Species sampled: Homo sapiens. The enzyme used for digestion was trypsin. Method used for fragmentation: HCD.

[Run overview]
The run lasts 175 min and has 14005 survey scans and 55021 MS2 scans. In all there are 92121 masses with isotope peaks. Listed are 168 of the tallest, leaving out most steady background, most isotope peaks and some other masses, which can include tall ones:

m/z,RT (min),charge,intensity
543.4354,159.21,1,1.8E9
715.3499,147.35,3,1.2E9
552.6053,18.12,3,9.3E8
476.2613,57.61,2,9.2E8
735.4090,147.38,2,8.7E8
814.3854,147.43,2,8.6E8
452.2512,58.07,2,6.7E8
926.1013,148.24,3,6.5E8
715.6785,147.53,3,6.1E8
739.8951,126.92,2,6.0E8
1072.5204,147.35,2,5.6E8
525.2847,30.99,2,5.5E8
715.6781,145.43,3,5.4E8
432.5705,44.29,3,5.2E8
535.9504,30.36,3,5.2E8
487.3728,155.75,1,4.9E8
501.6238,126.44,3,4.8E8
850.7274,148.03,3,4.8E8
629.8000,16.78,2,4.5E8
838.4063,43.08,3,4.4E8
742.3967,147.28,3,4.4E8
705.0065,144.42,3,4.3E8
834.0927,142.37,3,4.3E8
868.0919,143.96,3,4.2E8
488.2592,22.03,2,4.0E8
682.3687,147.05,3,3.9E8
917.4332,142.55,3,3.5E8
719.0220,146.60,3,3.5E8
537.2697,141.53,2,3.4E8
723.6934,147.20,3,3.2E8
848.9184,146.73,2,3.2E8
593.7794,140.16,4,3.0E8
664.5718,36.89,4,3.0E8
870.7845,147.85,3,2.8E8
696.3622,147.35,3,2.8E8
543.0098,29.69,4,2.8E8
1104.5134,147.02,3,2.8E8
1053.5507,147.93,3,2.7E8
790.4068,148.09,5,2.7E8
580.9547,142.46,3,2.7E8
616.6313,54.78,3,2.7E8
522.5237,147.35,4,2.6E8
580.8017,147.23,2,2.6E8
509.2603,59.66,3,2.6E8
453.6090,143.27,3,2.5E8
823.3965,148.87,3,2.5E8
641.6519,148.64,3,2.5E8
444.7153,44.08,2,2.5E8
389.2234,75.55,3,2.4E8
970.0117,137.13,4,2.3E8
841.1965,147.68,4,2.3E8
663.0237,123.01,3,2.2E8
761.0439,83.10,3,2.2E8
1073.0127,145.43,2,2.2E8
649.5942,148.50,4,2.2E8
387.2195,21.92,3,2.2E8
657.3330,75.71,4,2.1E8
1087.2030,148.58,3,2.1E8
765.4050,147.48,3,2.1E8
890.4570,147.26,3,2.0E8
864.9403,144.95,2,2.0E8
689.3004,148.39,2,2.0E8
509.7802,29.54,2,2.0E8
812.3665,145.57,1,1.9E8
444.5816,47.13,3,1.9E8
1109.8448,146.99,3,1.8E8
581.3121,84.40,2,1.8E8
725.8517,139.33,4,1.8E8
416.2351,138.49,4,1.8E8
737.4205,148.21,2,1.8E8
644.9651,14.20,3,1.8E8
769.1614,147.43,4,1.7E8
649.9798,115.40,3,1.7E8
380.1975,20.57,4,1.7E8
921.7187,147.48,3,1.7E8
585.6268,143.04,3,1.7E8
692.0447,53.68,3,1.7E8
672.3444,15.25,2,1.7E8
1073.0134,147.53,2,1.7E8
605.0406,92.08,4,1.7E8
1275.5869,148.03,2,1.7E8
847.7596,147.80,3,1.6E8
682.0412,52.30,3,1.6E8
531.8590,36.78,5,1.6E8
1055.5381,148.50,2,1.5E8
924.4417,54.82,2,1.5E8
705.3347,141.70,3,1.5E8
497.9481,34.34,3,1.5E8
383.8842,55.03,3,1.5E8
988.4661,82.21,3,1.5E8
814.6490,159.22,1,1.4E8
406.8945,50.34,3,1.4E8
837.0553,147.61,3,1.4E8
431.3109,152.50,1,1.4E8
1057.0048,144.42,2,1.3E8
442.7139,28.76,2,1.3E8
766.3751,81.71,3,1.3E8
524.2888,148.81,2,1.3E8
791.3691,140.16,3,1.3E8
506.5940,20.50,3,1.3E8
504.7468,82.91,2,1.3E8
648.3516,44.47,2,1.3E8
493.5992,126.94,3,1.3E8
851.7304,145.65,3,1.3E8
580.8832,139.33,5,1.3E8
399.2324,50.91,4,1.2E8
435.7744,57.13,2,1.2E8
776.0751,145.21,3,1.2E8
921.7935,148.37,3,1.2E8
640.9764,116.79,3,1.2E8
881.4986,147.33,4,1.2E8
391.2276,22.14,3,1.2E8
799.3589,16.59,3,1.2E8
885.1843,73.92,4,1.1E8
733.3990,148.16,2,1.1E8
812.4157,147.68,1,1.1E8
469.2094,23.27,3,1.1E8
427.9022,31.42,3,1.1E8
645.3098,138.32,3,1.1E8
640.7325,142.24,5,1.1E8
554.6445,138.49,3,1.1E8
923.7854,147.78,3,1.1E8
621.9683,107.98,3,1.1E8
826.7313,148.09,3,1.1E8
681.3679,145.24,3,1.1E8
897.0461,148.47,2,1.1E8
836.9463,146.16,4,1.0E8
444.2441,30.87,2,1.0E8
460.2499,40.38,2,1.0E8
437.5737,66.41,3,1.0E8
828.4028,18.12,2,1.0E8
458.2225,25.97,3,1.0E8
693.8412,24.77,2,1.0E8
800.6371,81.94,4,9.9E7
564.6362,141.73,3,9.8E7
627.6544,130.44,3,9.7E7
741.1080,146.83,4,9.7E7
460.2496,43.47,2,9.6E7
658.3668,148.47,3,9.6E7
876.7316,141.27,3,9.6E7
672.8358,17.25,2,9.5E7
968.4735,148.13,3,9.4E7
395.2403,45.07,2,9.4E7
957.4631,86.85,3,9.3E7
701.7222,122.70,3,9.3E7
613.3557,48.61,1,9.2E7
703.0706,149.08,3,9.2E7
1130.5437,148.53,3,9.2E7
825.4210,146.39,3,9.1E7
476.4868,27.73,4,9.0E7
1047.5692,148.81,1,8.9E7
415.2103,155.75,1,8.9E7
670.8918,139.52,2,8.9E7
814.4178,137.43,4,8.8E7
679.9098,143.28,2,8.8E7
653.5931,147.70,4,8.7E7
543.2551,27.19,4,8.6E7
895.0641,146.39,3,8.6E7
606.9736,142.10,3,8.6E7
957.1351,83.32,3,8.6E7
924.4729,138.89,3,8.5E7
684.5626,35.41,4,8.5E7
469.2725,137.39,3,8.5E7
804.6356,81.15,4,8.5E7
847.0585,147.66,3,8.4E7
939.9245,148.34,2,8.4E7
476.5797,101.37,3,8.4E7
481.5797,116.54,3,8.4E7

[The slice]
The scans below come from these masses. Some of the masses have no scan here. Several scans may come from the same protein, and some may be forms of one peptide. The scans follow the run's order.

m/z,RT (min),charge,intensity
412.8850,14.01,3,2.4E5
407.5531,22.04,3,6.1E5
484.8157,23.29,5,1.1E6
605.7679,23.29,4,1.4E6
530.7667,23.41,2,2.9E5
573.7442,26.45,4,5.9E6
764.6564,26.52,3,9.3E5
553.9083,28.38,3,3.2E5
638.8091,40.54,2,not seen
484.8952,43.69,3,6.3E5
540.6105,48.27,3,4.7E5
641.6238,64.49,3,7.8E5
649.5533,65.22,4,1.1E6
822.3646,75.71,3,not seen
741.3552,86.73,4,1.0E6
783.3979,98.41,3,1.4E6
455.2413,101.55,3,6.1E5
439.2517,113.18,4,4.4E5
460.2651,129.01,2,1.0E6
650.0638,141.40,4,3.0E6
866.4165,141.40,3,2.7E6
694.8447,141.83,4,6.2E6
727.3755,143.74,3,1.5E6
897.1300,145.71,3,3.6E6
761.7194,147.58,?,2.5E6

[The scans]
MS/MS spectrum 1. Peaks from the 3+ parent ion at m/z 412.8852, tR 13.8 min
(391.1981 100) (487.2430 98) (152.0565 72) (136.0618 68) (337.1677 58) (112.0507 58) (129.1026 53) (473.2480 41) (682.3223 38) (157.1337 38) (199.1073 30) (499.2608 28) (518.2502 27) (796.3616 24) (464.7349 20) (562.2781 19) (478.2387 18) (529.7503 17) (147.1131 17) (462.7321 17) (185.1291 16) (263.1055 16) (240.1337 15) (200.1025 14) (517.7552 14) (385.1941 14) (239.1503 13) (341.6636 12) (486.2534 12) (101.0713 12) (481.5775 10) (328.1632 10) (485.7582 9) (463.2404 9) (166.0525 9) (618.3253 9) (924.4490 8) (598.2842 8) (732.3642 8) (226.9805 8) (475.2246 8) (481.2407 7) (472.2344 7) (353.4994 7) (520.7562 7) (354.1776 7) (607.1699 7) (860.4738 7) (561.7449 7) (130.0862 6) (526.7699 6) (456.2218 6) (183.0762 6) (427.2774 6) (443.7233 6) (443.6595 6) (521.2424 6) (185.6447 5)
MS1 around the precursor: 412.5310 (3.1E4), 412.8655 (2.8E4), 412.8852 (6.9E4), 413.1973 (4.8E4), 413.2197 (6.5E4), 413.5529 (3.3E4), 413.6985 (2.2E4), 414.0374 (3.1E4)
Interpreted peaks:
y1 147.1131
y5 682.3223
y5++ 341.6636
y6 796.3616
y7 924.4490
y7++ 462.7321
y8++ 526.7699
y9++ 562.2781
b2 185.1291
y1-H2O 129.1026
y1-NH3 130.0862
y5-CH4SO 618.3253
y6-CH4SO 732.3642
y8-NH3++ 518.2502
b7-H2O++ 391.1981
a2 157.1337
immonium Q 101.0713
Best match: LAQKNPM(ox)YQK
Certainty: secure

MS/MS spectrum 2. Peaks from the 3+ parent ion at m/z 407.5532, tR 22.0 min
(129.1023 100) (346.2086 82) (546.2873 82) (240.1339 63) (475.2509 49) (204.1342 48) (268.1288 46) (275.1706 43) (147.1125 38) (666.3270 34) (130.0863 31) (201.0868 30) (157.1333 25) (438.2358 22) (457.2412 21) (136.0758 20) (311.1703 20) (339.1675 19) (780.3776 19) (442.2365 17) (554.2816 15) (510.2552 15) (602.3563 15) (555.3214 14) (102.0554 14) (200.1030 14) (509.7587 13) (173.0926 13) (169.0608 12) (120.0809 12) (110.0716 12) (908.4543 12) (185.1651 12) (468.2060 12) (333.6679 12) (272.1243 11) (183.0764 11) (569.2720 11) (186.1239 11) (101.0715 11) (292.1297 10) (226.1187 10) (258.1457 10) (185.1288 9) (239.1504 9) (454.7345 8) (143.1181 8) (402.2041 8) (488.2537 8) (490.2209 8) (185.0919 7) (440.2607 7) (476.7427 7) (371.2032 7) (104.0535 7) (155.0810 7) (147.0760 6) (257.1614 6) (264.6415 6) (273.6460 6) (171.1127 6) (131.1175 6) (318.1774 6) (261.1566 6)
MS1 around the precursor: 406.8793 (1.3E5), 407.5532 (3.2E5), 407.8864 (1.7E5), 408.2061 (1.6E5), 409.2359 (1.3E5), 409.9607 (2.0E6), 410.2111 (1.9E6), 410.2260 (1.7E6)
Relative to scan 1, this peptide measures about 16.00 Da lighter. Recurring here: that scan's b2 and y1. Shifted by that mass, divided by the ion's charge: scan 1's y5 to 666.3270, y5++ to 333.6679, y6 to 780.3776, y7 to 908.4543, y7++ to 454.7345.
Interpreted peaks:
y1 147.1125
y2 275.1706
y3 438.2358
y4 569.2720
y5 666.3270
y5++ 333.6679
y6 780.3776
y7 908.4543
y7++ 454.7345
y9++ 554.2816
b2 185.1288
b5 555.3214
y1-H2O 129.1023
y1-NH3 130.0863
y2-H2O 257.1614
y2-NH3 258.1457
y8-NH3++ 510.2552
b6-NH3++ 318.1774
a2 157.1333
internal-QKN 371.2032
internal-AQKN 442.2365
immonium Q 101.0715
immonium M 104.0535
immonium Y 136.0758
Best match: LAQKNPMYQK
Certainty: secure

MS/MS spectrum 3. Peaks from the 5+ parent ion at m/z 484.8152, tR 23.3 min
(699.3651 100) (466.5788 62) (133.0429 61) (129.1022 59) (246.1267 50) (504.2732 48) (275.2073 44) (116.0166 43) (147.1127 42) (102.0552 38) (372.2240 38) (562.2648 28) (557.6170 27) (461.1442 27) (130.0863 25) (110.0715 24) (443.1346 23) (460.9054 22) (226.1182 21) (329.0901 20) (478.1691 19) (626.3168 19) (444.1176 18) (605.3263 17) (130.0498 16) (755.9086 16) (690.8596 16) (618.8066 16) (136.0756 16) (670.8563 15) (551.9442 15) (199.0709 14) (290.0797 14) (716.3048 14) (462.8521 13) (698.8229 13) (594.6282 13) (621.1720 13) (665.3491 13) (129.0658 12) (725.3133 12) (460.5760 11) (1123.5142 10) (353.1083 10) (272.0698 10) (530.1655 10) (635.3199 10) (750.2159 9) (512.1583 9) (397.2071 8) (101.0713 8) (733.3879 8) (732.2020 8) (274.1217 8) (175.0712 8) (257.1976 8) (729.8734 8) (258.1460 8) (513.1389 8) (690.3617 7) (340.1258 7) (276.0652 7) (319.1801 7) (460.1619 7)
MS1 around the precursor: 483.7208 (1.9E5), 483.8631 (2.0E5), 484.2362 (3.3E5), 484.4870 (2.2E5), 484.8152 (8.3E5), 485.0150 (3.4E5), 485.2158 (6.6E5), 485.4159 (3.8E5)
Interpreted peaks:
y1 147.1127
y2 275.2073
y5 605.3263
y6 733.3879
y12++ 670.8563
y13++ 699.3651
y13+++ 466.5788
y14++ 755.9086
y14+++ 504.2732
y15+++ 557.6170
b4 461.1442
b5 621.1720
b6 750.2159
y1-H2O 129.1022
y1-NH3 130.0863
y2-H2O 257.1976
y3-H2O 372.2240
y13-H2O++ 690.3617
b3-NH3 329.0901
b4-H2O 443.1346
b4-NH3 444.1176
b6-H2O 732.2020
a1 101.0713
internal-C(cam)L-CO 246.1267
internal-C(cam)E-H2O 272.0698
internal-C(cam)L 274.1217
internal-C(cam)D 276.0652
internal-C(cam)E 290.0797
immonium E 102.0552
immonium H 110.0715
immonium C(cam) 133.0429
Best match: QGC(cam)DC(cam)EC(cam)LGGGRISHQSQDKK
Certainty: secure

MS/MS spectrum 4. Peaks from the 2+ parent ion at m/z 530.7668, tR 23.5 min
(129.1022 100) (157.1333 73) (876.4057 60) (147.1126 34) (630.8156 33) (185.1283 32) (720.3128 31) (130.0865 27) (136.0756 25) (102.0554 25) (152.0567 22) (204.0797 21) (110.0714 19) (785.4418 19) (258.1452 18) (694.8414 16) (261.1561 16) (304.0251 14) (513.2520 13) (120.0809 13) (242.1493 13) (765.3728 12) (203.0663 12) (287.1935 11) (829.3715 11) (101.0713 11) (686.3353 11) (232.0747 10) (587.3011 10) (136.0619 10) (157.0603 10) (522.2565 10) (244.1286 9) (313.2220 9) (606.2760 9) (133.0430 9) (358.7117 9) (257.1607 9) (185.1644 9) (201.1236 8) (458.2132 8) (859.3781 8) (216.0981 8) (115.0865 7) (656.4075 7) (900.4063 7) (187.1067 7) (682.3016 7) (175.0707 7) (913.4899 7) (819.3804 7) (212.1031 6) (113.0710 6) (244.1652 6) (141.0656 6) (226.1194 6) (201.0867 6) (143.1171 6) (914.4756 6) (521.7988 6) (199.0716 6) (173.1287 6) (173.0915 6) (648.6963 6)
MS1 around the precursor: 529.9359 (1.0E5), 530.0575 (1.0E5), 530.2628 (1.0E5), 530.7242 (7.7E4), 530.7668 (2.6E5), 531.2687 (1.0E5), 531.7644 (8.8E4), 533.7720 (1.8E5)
Interpreted peaks:
y1 147.1126
y2 261.1561
y5 606.2760
y6 720.3128
y7 819.3804
y8 876.4057
b2 185.1283
b3 242.1493
y1-H2O 129.1022
y1-NH3 130.0865
y2-NH3 244.1286
y8-NH3 859.3781
a2 157.1333
parent-NH3++ 522.2565
immonium E 102.0554
Best match: ALGVNTEDNK
Certainty: secure

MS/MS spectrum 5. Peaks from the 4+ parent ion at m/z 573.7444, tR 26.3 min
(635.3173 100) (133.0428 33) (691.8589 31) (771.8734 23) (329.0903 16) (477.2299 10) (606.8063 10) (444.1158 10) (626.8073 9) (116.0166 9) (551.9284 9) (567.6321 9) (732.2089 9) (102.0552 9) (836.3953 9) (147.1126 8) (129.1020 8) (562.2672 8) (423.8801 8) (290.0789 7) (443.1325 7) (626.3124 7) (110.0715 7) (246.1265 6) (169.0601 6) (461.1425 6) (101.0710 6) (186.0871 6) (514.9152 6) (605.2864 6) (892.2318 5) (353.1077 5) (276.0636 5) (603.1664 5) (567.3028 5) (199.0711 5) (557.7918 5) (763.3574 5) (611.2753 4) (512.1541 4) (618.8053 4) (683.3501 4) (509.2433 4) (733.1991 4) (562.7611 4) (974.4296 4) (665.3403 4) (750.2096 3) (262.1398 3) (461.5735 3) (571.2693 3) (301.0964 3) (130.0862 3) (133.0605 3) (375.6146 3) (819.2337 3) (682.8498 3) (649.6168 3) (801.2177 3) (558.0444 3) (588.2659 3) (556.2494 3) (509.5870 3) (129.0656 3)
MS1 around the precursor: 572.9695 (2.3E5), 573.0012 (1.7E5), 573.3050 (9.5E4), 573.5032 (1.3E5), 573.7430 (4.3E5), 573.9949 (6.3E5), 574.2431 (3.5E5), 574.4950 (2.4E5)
Compared with scan 3, the neutral mass is about 128.09 Da lighter. Recurring here: that scan's b4, b6 and y1. Shifted by that mass, divided by the ion's charge: scan 3's y5 to 477.2299 (y4 here), y6 to 605.2864 (y5 here), y12++ to 606.8063 (y11++ here), y13++ to 635.3173 (y12++ here), y13+++ to 423.8801 (y12+++ here).
Interpreted peaks:
y1 147.1126
y2 262.1398
y4 477.2299
y5 605.2864
y11++ 606.8063
y12++ 635.3173
y12+++ 423.8801
y13++ 691.8589
y13+++ 461.5735
y14++ 771.8734
y14+++ 514.9152
y15++ 836.3953
y16+++ 611.2753
y17+++ 649.6168
b2 186.0871
b4 461.1425
b6 750.2096
y1-H2O 129.1020
y1-NH3 130.0862
y5-NH3 588.2659
y12-H2O++ 626.3124
y12-NH3++ 626.8073
y13-H2O++ 682.8498
y13-NH3++ 683.3501
y14-NH3++ 763.3574
b2-NH3 169.0601
b3-NH3 329.0903
b4-H2O 443.1325
b4-NH3 444.1158
b5-H2O 603.1664
b6-H2O 732.2089
b7-H2O 892.2318
a1 101.0710
internal-C(cam)D 276.0636
internal-C(cam)E 290.0789
immonium E 102.0552
immonium H 110.0715
immonium C(cam) 133.0428
Best match: QGC(cam)DC(cam)EC(cam)LGGGRISHQSQDK
Certainty: secure

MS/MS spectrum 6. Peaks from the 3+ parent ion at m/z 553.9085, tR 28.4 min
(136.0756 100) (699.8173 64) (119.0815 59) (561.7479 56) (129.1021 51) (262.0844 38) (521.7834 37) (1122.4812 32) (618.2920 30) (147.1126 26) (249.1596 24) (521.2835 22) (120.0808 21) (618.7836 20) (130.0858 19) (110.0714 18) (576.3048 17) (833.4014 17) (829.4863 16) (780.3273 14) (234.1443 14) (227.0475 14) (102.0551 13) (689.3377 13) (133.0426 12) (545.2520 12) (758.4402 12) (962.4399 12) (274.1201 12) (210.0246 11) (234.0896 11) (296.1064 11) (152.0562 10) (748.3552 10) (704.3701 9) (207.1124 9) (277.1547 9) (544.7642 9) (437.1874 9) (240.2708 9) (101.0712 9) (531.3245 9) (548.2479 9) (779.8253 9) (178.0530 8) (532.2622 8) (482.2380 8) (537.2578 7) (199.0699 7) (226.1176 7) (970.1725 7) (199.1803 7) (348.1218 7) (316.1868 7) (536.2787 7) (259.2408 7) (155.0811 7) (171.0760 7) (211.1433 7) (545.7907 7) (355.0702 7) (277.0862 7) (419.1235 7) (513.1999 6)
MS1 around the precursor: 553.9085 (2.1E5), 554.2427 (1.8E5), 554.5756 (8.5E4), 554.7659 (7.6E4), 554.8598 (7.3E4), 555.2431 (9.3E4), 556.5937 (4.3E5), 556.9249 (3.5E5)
Interpreted peaks:
y1 147.1126
y2 234.1443
y5 576.3048
y6 704.3701
y7 833.4014
y8 962.4399
y9 1122.4812
y9++ 561.7479
y10++ 618.2920
y11++ 699.8173
y12++ 779.8253
b2 262.0844
y1-H2O 129.1021
y1-NH3 130.0858
a2 234.0896
internal-YI-CO 249.1596
internal-IC(cam) 274.1201
internal-YI 277.1547
internal-C(cam)EE 419.1235
internal-C(cam)YI 437.1874
immonium Q 101.0712
immonium E 102.0551
immonium C(cam) 133.0426
immonium Y 136.0756
y12++ isotope 780.3273
Best match: TC(cam)YIC(cam)EEQGRESK
Certainty: secure

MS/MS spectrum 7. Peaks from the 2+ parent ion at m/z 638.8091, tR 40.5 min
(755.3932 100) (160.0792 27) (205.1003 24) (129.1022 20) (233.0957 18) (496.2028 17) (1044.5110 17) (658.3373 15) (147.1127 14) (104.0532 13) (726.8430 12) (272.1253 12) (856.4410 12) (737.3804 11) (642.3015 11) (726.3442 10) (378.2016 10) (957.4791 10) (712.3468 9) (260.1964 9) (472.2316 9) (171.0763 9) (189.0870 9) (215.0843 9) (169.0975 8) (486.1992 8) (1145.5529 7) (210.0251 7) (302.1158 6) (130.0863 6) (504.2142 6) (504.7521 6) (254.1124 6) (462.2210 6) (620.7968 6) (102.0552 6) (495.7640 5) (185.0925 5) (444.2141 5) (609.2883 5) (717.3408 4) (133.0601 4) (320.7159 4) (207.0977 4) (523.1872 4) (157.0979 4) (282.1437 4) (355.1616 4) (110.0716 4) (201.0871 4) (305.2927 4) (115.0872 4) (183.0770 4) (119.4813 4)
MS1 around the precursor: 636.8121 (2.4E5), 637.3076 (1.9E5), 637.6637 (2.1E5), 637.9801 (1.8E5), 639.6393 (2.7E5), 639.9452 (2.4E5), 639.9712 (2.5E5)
Interpreted peaks:
y1 147.1127
y2 260.1964
y6 658.3373
y7 755.3932
y7++ 378.2016
y8 856.4410
y9 957.4791
y10 1044.5110
y11 1145.5529
b2 233.0957
y1-H2O 129.1022
y1-NH3 130.0863
y7-H2O 737.3804
b2-H2O 215.0843
b3-H2O 302.1158
b5-H2O 504.2142
a2 205.1003
internal-TS-H2O 171.0763
internal-TS 189.0870
internal-PPGED 496.2028
internal-PPGEDI 609.2883
immonium E 102.0552
immonium M 104.0532
Best match: MTSTTPPGEDIK
Certainty: secure

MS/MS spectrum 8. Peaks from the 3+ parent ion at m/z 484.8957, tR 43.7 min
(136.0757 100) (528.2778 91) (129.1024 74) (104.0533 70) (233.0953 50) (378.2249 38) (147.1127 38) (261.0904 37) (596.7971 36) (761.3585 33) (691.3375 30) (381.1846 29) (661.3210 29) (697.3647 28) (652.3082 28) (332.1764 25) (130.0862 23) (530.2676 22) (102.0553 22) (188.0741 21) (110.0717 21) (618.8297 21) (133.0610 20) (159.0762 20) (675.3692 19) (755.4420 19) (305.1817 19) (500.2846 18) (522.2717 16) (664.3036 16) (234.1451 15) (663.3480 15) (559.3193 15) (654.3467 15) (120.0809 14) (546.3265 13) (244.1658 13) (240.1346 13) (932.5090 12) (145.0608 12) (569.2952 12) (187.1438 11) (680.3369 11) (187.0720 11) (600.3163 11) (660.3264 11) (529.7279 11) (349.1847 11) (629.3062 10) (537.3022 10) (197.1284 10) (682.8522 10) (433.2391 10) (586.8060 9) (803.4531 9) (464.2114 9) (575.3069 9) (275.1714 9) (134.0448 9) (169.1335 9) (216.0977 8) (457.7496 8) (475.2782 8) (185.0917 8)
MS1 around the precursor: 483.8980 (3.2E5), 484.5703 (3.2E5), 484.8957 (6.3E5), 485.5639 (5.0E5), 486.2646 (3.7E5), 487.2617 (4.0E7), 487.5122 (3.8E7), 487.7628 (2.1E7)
Interpreted peaks:
y1 147.1127
y2 234.1451
y3 305.1817
y4 433.2391
y5 546.3265
y6 675.3692
y7 803.4531
y8 932.5090
y10++ 596.7971
y11++ 661.3210
b2 261.0904
y1-H2O 129.1024
y1-NH3 130.0862
y8-H2O++ 457.7496
y9-H2O++ 522.2717
y11-H2O++ 652.3082
a2 233.0953
immonium E 102.0553
immonium M 104.0533
Best match: MEMEEKELQASK
Certainty: secure

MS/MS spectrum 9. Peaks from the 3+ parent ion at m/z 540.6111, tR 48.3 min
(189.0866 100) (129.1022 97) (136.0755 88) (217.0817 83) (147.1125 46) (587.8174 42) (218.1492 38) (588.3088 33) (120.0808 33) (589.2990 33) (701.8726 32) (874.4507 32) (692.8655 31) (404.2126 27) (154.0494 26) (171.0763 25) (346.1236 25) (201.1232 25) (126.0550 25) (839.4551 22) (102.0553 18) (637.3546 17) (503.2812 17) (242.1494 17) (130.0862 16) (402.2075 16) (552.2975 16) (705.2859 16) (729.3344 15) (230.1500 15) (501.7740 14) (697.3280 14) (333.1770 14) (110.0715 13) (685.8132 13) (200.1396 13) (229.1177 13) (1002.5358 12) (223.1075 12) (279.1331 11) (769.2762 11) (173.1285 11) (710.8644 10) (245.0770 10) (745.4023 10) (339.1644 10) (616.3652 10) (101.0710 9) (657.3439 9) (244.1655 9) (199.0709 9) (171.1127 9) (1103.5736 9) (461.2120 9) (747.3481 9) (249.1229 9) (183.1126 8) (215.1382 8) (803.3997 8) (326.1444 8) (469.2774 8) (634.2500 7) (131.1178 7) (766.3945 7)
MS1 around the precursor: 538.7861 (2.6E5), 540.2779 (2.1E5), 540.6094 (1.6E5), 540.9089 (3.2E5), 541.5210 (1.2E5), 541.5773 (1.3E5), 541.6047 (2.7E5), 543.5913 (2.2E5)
Interpreted peaks: no ion series assigned
Best match: no peptide assigned

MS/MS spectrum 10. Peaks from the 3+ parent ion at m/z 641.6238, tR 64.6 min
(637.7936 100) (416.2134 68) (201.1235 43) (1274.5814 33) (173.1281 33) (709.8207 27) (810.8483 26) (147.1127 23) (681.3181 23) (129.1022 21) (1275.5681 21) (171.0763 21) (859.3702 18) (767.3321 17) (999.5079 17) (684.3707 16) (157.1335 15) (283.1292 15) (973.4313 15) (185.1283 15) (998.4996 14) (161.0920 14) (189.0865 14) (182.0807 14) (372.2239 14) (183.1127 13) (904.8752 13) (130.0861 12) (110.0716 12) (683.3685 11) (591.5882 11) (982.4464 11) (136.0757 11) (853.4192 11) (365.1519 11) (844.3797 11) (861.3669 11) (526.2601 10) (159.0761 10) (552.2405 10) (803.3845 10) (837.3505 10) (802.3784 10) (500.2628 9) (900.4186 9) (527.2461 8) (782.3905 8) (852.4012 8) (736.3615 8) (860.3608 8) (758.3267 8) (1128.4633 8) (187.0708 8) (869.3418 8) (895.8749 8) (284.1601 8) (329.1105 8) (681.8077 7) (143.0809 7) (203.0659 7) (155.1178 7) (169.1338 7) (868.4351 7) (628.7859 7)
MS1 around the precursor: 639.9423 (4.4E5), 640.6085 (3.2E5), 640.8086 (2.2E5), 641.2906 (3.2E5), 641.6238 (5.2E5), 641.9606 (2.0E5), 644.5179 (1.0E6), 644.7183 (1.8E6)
Interpreted peaks:
y1 147.1127
y4 416.2134
y6 681.3181
y7 844.3797
y8 973.4313
y11 1274.5814
y11++ 637.7936
y13++ 709.8207
y14++ 767.3321
y15++ 810.8483
y16++ 861.3669
y17++ 904.8752
b2 201.1235
y1-H2O 129.1022
y1-NH3 130.0861
y5-H2O 526.2601
y5-NH3 527.2461
y9-NH3++ 552.2405
y11-H2O++ 628.7859
y14-H2O++ 758.3267
y17-H2O++ 895.8749
b2-H2O 183.1127
b3-H2O 284.1601
a2 173.1281
internal-ST-CO 161.0920
internal-ST-H2O 171.0763
internal-ST 189.0865
internal-SN(deam) 203.0659
immonium H 110.0716
immonium Y 136.0757
Best match: ISTSN(deam)GSPGFEYHQPGDK isolated at M+1
Certainty: probable

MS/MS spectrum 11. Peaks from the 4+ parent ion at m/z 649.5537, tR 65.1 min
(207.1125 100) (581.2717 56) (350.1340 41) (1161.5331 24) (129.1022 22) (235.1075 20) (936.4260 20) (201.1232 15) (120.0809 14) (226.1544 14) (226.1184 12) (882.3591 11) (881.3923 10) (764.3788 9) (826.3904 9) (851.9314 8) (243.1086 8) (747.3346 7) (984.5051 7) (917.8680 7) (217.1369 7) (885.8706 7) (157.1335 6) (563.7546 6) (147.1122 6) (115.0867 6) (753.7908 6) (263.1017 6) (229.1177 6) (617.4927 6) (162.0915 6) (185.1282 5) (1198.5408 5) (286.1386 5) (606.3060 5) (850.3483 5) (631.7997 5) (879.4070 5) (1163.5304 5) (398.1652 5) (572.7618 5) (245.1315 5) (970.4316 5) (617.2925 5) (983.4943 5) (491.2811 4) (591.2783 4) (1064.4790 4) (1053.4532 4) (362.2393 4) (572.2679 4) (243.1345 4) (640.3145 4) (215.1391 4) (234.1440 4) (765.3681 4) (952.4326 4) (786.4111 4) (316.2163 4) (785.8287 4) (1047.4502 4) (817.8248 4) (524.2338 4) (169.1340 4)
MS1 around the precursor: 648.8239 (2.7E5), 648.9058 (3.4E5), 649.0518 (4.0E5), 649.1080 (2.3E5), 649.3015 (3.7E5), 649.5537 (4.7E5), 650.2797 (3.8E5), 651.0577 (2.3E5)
Interpreted peaks:
y1 147.1122
y2 234.1440
y3 362.2393
y4 491.2811
y5 606.3060
y7 764.3788
y8 879.4070
y9 936.4260
y10 1064.4790
y11 1161.5331
y11++ 581.2717
y12++ 631.7997
y17++ 881.3923
b2 235.1075
b3 350.1340
b15++ 765.3681
y1-H2O 129.1022
y10-NH3 1047.4502
y10-NH3++ 524.2338
y11-H2O++ 572.2679
y11-NH3++ 572.7618
a2 207.1125
internal-DL-CO 201.1232
internal-PQ 226.1184
internal-PK 226.1544
internal-DL 229.1177
internal-FD 263.1017
internal-DLG 286.1386
internal-PQGD 398.1652
immonium F 120.0809
Best match: SFDLGSPKPGDETTPQGDSADEKSK isolated at M+2
Certainty: probable
Could also be: SFDLGSPKPGDETTPQGDSADESKK isolated at M+2 (outside chance)

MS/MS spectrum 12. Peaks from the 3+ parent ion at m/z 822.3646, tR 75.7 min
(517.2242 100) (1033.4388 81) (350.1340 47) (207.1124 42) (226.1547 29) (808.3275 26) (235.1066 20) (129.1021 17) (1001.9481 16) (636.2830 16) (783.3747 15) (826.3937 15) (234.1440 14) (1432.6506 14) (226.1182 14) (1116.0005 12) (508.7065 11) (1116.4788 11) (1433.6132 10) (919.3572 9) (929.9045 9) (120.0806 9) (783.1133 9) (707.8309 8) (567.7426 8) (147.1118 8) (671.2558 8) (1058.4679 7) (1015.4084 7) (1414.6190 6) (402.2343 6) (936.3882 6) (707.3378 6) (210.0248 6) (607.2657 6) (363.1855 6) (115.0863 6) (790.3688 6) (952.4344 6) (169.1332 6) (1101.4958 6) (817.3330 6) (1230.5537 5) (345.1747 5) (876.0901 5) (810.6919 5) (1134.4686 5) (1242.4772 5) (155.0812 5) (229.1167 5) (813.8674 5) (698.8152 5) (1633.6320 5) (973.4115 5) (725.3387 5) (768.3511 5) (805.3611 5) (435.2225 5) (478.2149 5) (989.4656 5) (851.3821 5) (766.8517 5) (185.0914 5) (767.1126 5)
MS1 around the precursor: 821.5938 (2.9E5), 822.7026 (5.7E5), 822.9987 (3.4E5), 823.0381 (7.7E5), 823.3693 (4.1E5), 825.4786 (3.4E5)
Interpreted peaks:
y1 147.1118
y2 234.1440
y3 363.1855
y4 478.2149
y6 636.2830
y8 808.3275
y9 936.3882
y10 1033.4388
y10++ 517.2242
y11 1134.4686
y11++ 567.7426
y16++ 817.3330
y18++ 929.9045
y19++ 973.4115
y20++ 1001.9481
y21++ 1058.4679
y22++ 1116.0005
b2 235.1066
b3 350.1340
b6 607.2657
b11 1101.4958
b12 1230.5537
b14 1432.6506
b22++ 1116.4788
y1-H2O 129.1021
y3-H2O 345.1747
y9-NH3 919.3572
y10-H2O 1015.4084
y10-NH3++ 508.7065
b14-H2O 1414.6190
b14-H2O++ 707.8309
a2 207.1124
internal-PG 155.0812
internal-SP 185.0914
internal-PQ 226.1182
internal-PK 226.1547
internal-DL 229.1167
immonium F 120.0806
Best match: SFDLGSPKPGDETTPQGDSADESK
Certainty: probable

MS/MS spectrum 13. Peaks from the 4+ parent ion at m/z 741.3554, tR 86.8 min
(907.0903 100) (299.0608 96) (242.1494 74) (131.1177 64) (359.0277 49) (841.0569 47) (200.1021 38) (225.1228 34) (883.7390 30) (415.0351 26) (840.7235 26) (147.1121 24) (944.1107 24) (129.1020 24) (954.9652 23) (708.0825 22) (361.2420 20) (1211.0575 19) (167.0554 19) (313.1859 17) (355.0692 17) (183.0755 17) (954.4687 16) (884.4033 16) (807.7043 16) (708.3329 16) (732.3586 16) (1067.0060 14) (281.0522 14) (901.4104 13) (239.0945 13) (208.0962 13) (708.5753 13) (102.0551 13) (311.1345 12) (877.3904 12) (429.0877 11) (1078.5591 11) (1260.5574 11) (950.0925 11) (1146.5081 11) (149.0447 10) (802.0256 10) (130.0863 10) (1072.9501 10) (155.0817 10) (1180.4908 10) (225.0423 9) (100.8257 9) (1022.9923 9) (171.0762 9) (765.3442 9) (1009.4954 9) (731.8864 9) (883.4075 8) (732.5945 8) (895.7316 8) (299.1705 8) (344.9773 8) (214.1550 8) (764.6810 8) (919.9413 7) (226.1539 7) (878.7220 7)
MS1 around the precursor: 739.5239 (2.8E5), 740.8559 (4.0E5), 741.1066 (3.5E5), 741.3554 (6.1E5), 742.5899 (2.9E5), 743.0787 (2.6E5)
Interpreted peaks:
y1 147.1121
y3 361.2420
y10 1078.5591
y17++ 954.4687
y18++ 1022.9923
y20++ 1146.5081
y20+++ 764.6810
y21++ 1211.0575
y21+++ 807.7043
y22+++ 840.7235
y23+++ 883.4075
y24+++ 907.0903
b2 242.1494
b3 313.1859
b15++ 884.4033
y1-H2O 129.1020
y1-NH3 130.0863
b2-NH3 225.1228
a2 214.1550
internal-AQV 299.1705
immonium E 102.0551
y22+++ isotope 841.0569
y23+++ isotope 883.7390
y17++ isotope 954.9652
Best match: LQAQVEC(cam)SHSSQQRQDSLSSEVDTLK isolated at M+2
Certainty: probable

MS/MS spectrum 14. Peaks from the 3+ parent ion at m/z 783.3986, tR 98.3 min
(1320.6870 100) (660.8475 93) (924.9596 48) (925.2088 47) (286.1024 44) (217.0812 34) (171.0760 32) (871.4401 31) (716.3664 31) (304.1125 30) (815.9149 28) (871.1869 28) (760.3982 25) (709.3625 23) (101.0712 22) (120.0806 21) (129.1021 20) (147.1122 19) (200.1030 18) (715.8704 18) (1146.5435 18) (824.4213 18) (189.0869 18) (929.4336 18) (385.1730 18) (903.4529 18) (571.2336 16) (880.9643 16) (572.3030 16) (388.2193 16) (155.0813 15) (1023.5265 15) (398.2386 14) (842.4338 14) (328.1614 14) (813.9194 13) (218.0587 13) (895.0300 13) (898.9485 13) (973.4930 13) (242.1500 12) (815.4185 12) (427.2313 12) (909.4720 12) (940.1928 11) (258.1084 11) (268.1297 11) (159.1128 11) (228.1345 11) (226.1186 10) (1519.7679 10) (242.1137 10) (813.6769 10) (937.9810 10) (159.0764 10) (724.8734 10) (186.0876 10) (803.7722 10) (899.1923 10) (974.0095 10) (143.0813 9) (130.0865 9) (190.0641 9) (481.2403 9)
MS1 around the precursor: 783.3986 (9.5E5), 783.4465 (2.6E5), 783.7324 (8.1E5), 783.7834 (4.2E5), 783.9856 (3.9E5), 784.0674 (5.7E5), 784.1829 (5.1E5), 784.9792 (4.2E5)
Interpreted peaks:
y1 147.1122
y4 398.2386
y6 572.3030
y7 709.3625
y9 909.4720
y10 1023.5265
y13 1320.6870
y13++ 660.8475
y14++ 724.8734
y15 1519.7679
y15++ 760.3982
y16++ 824.4213
y17++ 880.9643
y18++ 937.9810
y19++ 973.4930
b2 217.0812
b3 304.1125
y1-H2O 129.1021
y1-NH3 130.0865
y14-H2O++ 715.8704
y14-NH3++ 716.3664
y16-H2O++ 815.4185
y16-NH3++ 815.9149
b3-H2O 286.1024
b4-H2O 385.1730
b6-NH3 571.2336
a2 189.0869
internal-PG 155.0813
internal-AN 186.0876
internal-QA 200.1030
internal-QP 226.1186
internal-NL 228.1345
internal-SPG 242.1137
internal-LQ 242.1500
internal-QAQ 328.1614
internal-ANLQ 427.2313
immonium Q 101.0712
Best match: SESVANLQAQPSLNSIHSSPGPK
Certainty: secure

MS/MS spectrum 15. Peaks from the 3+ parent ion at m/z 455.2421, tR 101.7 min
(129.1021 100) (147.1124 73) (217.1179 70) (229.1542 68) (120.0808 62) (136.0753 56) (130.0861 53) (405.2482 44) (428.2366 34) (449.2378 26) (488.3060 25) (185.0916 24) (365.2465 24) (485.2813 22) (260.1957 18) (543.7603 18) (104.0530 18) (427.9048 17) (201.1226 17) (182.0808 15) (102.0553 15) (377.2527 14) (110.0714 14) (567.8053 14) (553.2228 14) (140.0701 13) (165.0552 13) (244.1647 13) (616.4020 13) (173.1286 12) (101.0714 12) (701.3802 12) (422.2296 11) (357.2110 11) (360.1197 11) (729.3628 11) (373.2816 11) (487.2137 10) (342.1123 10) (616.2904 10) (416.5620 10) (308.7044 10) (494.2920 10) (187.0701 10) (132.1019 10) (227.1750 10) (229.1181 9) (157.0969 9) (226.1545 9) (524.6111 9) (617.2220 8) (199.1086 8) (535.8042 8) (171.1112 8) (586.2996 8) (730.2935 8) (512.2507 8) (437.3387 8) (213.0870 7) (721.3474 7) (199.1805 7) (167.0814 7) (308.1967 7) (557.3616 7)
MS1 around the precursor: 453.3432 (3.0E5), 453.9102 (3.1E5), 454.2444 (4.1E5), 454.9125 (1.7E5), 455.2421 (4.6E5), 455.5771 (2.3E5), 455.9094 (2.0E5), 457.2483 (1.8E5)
Interpreted peaks:
y1 147.1124
y2 260.1957
y3 373.2816
y4 488.3060
y5 616.4020
y5++ 308.7044
y6++ 365.2465
y8++ 494.2920
y9++ 567.8053
y1-H2O 129.1021
y1-NH3 130.0861
y8-H2O++ 485.2813
y9-CH4SO++ 535.8042
b2-NH3 213.0870
b3-NH3 360.1197
b5-H2O 617.2220
b8-H2O++ 487.2137
b9-H2O++ 543.7603
a1 101.0714
parent-H2O+++ 449.2378
internal-LKD 357.2110
immonium E 102.0553
immonium M 104.0530
Best match: QTM(ox)EELKDLLK
Certainty: secure

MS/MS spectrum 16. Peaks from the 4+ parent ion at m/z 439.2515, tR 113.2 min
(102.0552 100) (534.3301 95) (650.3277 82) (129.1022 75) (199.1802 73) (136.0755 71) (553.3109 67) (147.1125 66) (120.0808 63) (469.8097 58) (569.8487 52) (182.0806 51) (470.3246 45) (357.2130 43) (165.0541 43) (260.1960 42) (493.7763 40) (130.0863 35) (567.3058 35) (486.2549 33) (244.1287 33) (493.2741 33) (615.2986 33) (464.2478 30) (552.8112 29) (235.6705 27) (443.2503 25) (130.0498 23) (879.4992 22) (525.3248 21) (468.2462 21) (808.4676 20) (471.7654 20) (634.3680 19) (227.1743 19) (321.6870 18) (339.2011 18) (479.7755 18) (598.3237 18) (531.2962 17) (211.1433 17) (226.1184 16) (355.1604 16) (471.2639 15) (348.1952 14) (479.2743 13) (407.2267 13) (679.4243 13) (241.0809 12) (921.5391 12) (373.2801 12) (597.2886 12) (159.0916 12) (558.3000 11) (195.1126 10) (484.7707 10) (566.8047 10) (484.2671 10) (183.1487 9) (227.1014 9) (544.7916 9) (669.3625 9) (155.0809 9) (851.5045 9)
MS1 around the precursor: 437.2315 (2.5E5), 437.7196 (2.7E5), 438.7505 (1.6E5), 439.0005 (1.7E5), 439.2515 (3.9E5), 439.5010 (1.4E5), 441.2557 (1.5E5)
Interpreted peaks:
y1 147.1125
y2 260.1960
y3 373.2801
y4++ 235.6705
y9++ 469.8097
y10++ 534.3301
y11++ 569.8487
y12++ 634.3680
b2 244.1287
b3 357.2130
b4 486.2549
b5 615.2986
y1-H2O 129.1022
y1-NH3 130.0863
y10-H2O++ 525.3248
b2-H2O 226.1184
b2-NH3 227.1014
b3-H2O 339.2011
b4-H2O 468.2462
b5-H2O 597.2886
immonium E 102.0552
Best match: KDLEEAEGRLAAPLLK isolated at M+1
Certainty: secure

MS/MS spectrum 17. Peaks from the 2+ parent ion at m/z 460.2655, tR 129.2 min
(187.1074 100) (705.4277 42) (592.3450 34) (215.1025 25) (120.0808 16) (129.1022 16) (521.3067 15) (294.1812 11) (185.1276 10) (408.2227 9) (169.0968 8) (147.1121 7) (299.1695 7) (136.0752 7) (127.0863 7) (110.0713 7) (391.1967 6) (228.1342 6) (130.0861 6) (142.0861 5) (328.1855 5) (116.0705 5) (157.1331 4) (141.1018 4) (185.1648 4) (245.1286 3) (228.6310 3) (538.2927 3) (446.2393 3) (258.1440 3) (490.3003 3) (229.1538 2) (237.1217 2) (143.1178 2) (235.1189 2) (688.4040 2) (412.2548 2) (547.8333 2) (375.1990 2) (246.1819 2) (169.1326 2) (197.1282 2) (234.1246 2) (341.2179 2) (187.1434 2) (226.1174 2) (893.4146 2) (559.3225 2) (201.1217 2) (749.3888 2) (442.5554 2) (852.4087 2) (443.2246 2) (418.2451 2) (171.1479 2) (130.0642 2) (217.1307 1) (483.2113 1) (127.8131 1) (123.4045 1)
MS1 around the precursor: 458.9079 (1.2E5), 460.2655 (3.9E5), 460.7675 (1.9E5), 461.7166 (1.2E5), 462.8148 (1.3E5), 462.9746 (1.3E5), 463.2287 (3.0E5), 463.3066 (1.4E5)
Interpreted peaks:
y1 147.1121
y2 294.1812
y3 408.2227
y4 521.3067
y5 592.3450
y6 705.4277
b2 215.1025
b3 328.1855
y1-H2O 129.1022
y1-NH3 130.0861
y3-NH3 391.1967
y6-NH3 688.4040
a2 187.1074
internal-IA-CO 157.1331
internal-IA 185.1276
internal-LN 228.1342
internal-ALN 299.1695
internal-LNF 375.1990
internal-IALN 412.2548
internal-ALNF 446.2393
immonium F 120.0808
Best match: DVIALNFK
Certainty: secure

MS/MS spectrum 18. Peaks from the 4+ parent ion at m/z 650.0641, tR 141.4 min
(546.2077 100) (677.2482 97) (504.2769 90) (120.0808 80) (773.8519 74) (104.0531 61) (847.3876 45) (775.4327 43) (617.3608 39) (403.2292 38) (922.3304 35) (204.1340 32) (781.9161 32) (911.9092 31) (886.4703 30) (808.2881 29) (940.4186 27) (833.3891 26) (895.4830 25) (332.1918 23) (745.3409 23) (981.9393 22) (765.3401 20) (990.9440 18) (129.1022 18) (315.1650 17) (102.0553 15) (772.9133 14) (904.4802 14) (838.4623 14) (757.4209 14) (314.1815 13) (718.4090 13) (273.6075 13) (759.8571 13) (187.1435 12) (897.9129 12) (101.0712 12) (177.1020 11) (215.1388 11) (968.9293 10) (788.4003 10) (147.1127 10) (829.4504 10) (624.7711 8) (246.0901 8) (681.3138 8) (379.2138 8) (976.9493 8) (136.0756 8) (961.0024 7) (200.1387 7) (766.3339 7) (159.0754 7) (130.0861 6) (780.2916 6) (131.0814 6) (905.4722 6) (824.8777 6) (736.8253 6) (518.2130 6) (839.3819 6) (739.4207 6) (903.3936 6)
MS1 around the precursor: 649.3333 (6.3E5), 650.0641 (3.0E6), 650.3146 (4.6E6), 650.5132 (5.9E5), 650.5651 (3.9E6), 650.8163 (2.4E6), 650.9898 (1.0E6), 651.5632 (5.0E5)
Interpreted peaks:
y1 147.1127
y2 204.1340
y3 332.1918
y4 403.2292
y5 504.2769
y6 617.3608
y7 718.4090
y8 775.4327
y9 904.4802
y15++ 781.9161
y16++ 838.4623
y17++ 895.4830
y18++ 961.0024
b2++ 159.0754
b4 546.2077
b4++ 273.6075
b5 677.2482
b6 808.2881
b7 922.3304
b8++ 518.2130
b10++ 624.7711
b11++ 681.3138
b12++ 745.3409
b13++ 773.8519
b14++ 847.3876
b15++ 911.9092
b16++ 940.4186
b17++ 990.9440
y1-H2O 129.1022
y1-NH3 130.0861
y3-H2O 314.1815
y3-NH3 315.1650
y8-H2O 757.4209
y8-H2O++ 379.2138
y15-H2O++ 772.9133
y16-H2O++ 829.4504
b12-NH3++ 736.8253
b13-NH3++ 765.3401
b15-NH3++ 903.3936
b17-H2O++ 981.9393
a6 780.2916
internal-TL-CO 187.1435
internal-TL 215.1388
internal-MN 246.0901
immonium Q 101.0712
immonium E 102.0553
immonium M 104.0531
immonium F 120.0808
Best match: RC(cam)NDMMNLGRLQGFEGTLTAQGK
Certainty: secure

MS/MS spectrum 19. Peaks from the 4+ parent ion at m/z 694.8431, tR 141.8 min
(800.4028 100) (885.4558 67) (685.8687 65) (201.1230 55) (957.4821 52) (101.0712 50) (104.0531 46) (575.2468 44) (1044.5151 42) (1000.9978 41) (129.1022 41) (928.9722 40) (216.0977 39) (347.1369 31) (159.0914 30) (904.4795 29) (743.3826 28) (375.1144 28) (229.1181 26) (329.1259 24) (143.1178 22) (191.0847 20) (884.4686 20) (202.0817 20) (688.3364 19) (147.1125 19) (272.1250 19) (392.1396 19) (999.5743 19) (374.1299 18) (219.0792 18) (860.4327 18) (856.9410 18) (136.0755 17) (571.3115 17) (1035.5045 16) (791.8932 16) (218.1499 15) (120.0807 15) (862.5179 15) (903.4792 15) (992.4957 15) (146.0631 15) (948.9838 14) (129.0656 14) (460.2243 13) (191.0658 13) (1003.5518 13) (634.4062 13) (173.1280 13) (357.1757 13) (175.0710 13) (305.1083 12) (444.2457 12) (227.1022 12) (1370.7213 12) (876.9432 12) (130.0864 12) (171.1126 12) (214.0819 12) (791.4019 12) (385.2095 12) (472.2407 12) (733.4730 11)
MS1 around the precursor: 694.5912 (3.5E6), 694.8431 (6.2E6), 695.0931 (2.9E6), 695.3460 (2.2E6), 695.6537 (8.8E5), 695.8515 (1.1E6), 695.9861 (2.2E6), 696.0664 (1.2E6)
Interpreted peaks:
y1 147.1125
y2 218.1499
y5 634.4062
y6 733.4730
y7 862.5179
y8 999.5743
y11 1370.7213
y11++ 685.8687
y12++ 743.3826
y13++ 800.4028
y14++ 856.9410
y15++ 885.4558
y16++ 928.9722
y17++ 957.4821
y18++ 1000.9978
y19++ 1044.5151
b2 219.0792
b3 347.1369
b4 460.2243
b5 575.2468
b6 688.3364
y1-H2O 129.1022
y1-NH3 130.0864
y2-NH3 201.1230
y13-H2O++ 791.4019
y13-NH3++ 791.8932
y15-NH3++ 876.9432
y18-NH3++ 992.4957
y19-H2O++ 1035.5045
b3-H2O 329.1259
a2 191.0847
internal-GL-CO 143.1178
internal-GL 171.1126
internal-SS 175.0710
internal-GSG 202.0817
internal-SQ 216.0977
internal-ID 229.1181
internal-QID 357.1757
immonium Q 101.0712
immonium M 104.0531
immonium F 120.0807
immonium W 159.0914
Best match: MSQIDISSGSGLNDGQWHEVRFLAK isolated at M+1
Certainty: secure

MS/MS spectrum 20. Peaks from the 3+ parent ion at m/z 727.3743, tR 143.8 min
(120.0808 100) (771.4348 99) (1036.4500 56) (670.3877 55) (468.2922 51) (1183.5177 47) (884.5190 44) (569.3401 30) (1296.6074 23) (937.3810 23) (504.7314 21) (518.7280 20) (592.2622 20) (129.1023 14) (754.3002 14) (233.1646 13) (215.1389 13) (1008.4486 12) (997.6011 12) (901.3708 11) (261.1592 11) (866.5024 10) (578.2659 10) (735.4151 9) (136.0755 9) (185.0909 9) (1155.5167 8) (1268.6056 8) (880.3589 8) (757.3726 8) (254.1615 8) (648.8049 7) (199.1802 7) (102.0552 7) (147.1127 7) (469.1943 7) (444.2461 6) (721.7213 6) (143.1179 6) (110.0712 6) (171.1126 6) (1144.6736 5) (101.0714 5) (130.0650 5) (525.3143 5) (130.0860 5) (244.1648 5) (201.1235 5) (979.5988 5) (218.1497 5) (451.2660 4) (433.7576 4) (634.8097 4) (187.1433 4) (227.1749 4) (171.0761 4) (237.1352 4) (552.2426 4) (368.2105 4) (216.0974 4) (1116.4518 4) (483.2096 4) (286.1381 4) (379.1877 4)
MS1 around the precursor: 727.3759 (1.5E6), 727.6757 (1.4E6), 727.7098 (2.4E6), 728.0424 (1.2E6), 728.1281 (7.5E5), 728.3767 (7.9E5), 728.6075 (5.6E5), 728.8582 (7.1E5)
Interpreted peaks:
y2 215.1389
y4 468.2922
y5 569.3401
y6 670.3877
y7 771.4348
y8 884.5190
y9 997.6011
y10 1144.6736
b7 880.3589
b8 937.3810
b8++ 469.1943
b9 1036.4500
b9++ 518.7280
b10 1183.5177
b10++ 592.2622
b11 1296.6074
b11++ 648.8049
y4-NH3 451.2660
y8-H2O 866.5024
y8-H2O++ 433.7576
y9-H2O 979.5988
a9 1008.4486
a10 1155.5167
a11 1268.6056
internal-LL-CO 199.1802
internal-LL 227.1749
internal-FL-CO 233.1646
internal-PR 254.1615
internal-FL 261.1592
internal-EGV 286.1381
immonium E 102.0552
immonium F 120.0808
Best match: AFERC(cam)SEGVFLLTTTPRPV
Certainty: secure

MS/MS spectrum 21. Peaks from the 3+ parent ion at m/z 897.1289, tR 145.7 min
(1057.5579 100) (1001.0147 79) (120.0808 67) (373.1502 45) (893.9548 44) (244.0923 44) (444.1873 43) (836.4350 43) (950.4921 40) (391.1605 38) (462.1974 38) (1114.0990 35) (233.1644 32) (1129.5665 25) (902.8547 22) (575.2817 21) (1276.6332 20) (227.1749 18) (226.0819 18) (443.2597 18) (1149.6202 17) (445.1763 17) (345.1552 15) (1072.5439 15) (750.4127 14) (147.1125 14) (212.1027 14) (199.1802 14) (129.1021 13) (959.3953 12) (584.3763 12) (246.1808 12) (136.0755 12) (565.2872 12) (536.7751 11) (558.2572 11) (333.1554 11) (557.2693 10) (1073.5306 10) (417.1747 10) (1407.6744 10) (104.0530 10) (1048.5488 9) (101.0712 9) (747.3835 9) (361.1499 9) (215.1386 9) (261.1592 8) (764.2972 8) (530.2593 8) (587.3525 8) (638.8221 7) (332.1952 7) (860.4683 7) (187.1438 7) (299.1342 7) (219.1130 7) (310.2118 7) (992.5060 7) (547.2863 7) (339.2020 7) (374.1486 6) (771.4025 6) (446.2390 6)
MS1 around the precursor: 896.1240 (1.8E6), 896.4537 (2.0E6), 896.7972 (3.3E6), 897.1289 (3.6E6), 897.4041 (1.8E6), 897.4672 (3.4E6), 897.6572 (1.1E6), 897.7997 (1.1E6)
Interpreted peaks:
y1 147.1125
y2 246.1808
y5 584.3763
y14++ 750.4127
y16++ 836.4350
y17++ 893.9548
y18++ 950.4921
y19++ 1001.0147
y20++ 1057.5579
y21++ 1114.0990
y22++ 1149.6202
b2 244.0923
b3 391.1605
b4 462.1974
b5 575.2817
y1-H2O 129.1021
y19-NH3++ 992.5060
y20-H2O++ 1048.5488
b2-H2O 226.0819
b3-H2O 373.1502
b4-H2O 444.1873
b5-H2O 557.2693
b5-NH3 558.2572
b7-H2O 771.4025
a5 547.2863
internal-LT-CO 187.1438
internal-IL-CO 199.1802
internal-LT 215.1386
internal-FA 219.1130
internal-IL 227.1749
internal-NSP 299.1342
internal-FAI 332.1952
internal-NFA 333.1554
internal-PLQ 339.2020
internal-NFAI 446.2390
immonium Q 101.0712
immonium F 120.0808
Best match: ENFAILTIDGDEASAVRTNSPLQVK isolated at M+1
Certainty: secure

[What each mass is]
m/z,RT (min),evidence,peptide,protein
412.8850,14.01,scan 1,LAQKNPM(ox)YQK,SFPQ
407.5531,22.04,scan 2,LAQKNPMYQK,SFPQ
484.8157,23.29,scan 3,QGC(cam)DC(cam)EC(cam)LGGGRISHQSQDKK,PHPT1
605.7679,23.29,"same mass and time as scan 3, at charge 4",QGC(cam)DC(cam)EC(cam)LGGGRISHQSQDKK,PHPT1
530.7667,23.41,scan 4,ALGVNTEDNK,KALRN
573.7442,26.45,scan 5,QGC(cam)DC(cam)EC(cam)LGGGRISHQSQDK,PHPT1
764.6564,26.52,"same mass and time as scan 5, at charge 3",QGC(cam)DC(cam)EC(cam)LGGGRISHQSQDK,PHPT1
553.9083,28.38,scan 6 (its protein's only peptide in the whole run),TC(cam)YIC(cam)EEQGRESK,MLLT6 (rests on one peptide)
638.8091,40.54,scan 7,MTSTTPPGEDIK,DOCK5
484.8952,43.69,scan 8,MEMEEKELQASK,DOCK5
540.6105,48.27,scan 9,unknown,-
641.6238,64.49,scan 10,ISTSN(deam)GSPGFEYHQPGDK isolated at M+1,KALRN
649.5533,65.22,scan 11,SFDLGSPKPGDETTPQGDSADEKSK isolated at M+2,KALRN
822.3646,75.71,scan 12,SFDLGSPKPGDETTPQGDSADESK,a variant or close relative of KALRN
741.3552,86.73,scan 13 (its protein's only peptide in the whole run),LQAQVEC(cam)SHSSQQRQDSLSSEVDTLK isolated at M+2,GOLGA3 (rests on one peptide)
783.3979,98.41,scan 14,SESVANLQAQPSLNSIHSSPGPK,KALRN
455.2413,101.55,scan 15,QTM(ox)EELKDLLK,HGS
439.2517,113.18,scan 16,KDLEEAEGRLAAPLLK isolated at M+1,ALDH18A1
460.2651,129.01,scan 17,DVIALNFK,CNTNAP2
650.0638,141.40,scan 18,RC(cam)NDMMNLGRLQGFEGTLTAQGK,KALRN
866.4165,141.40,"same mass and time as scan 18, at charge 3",RC(cam)NDMMNLGRLQGFEGTLTAQGK,KALRN
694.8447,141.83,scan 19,MSQIDISSGSGLNDGQWHEVRFLAK isolated at M+1,CNTNAP2
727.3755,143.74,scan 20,AFERC(cam)SEGVFLLTTTPRPV,SFPQ
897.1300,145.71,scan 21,ENFAILTIDGDEASAVRTNSPLQVK isolated at M+1,CNTNAP2
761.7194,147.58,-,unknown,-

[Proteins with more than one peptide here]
- Scans 1, 2 and 20: 2 peptides of Splicing factor, proline- and glutamine-rich (SFPQ, P23246). These scans cover residues 427-445 and 463-472 of its 707 residues.
- Scans 3 and 5: 2 peptides of 14 kDa phosphohistidine phosphatase (PHPT1, Q9NRX4). These scans cover residues 67-87 of its 125 residues.
- Scans 4, 10, 11, 12, 14 and 18: 6 peptides of Kalirin (KALRN, O60229) or of its close relatives.
- Scans 7 and 8: 2 peptides of Dedicator of cytokinesis protein 5 (DOCK5, Q9H7D0). These scans cover residues 593-604 and 1408-1419 of its 1870 residues.
- Scans 17, 19 and 21: 3 peptides of Contactin-associated protein-like 2 (CNTNAP2, Q9UHC6). These scans cover residues 210-217 and 442-491 of its 1331 residues.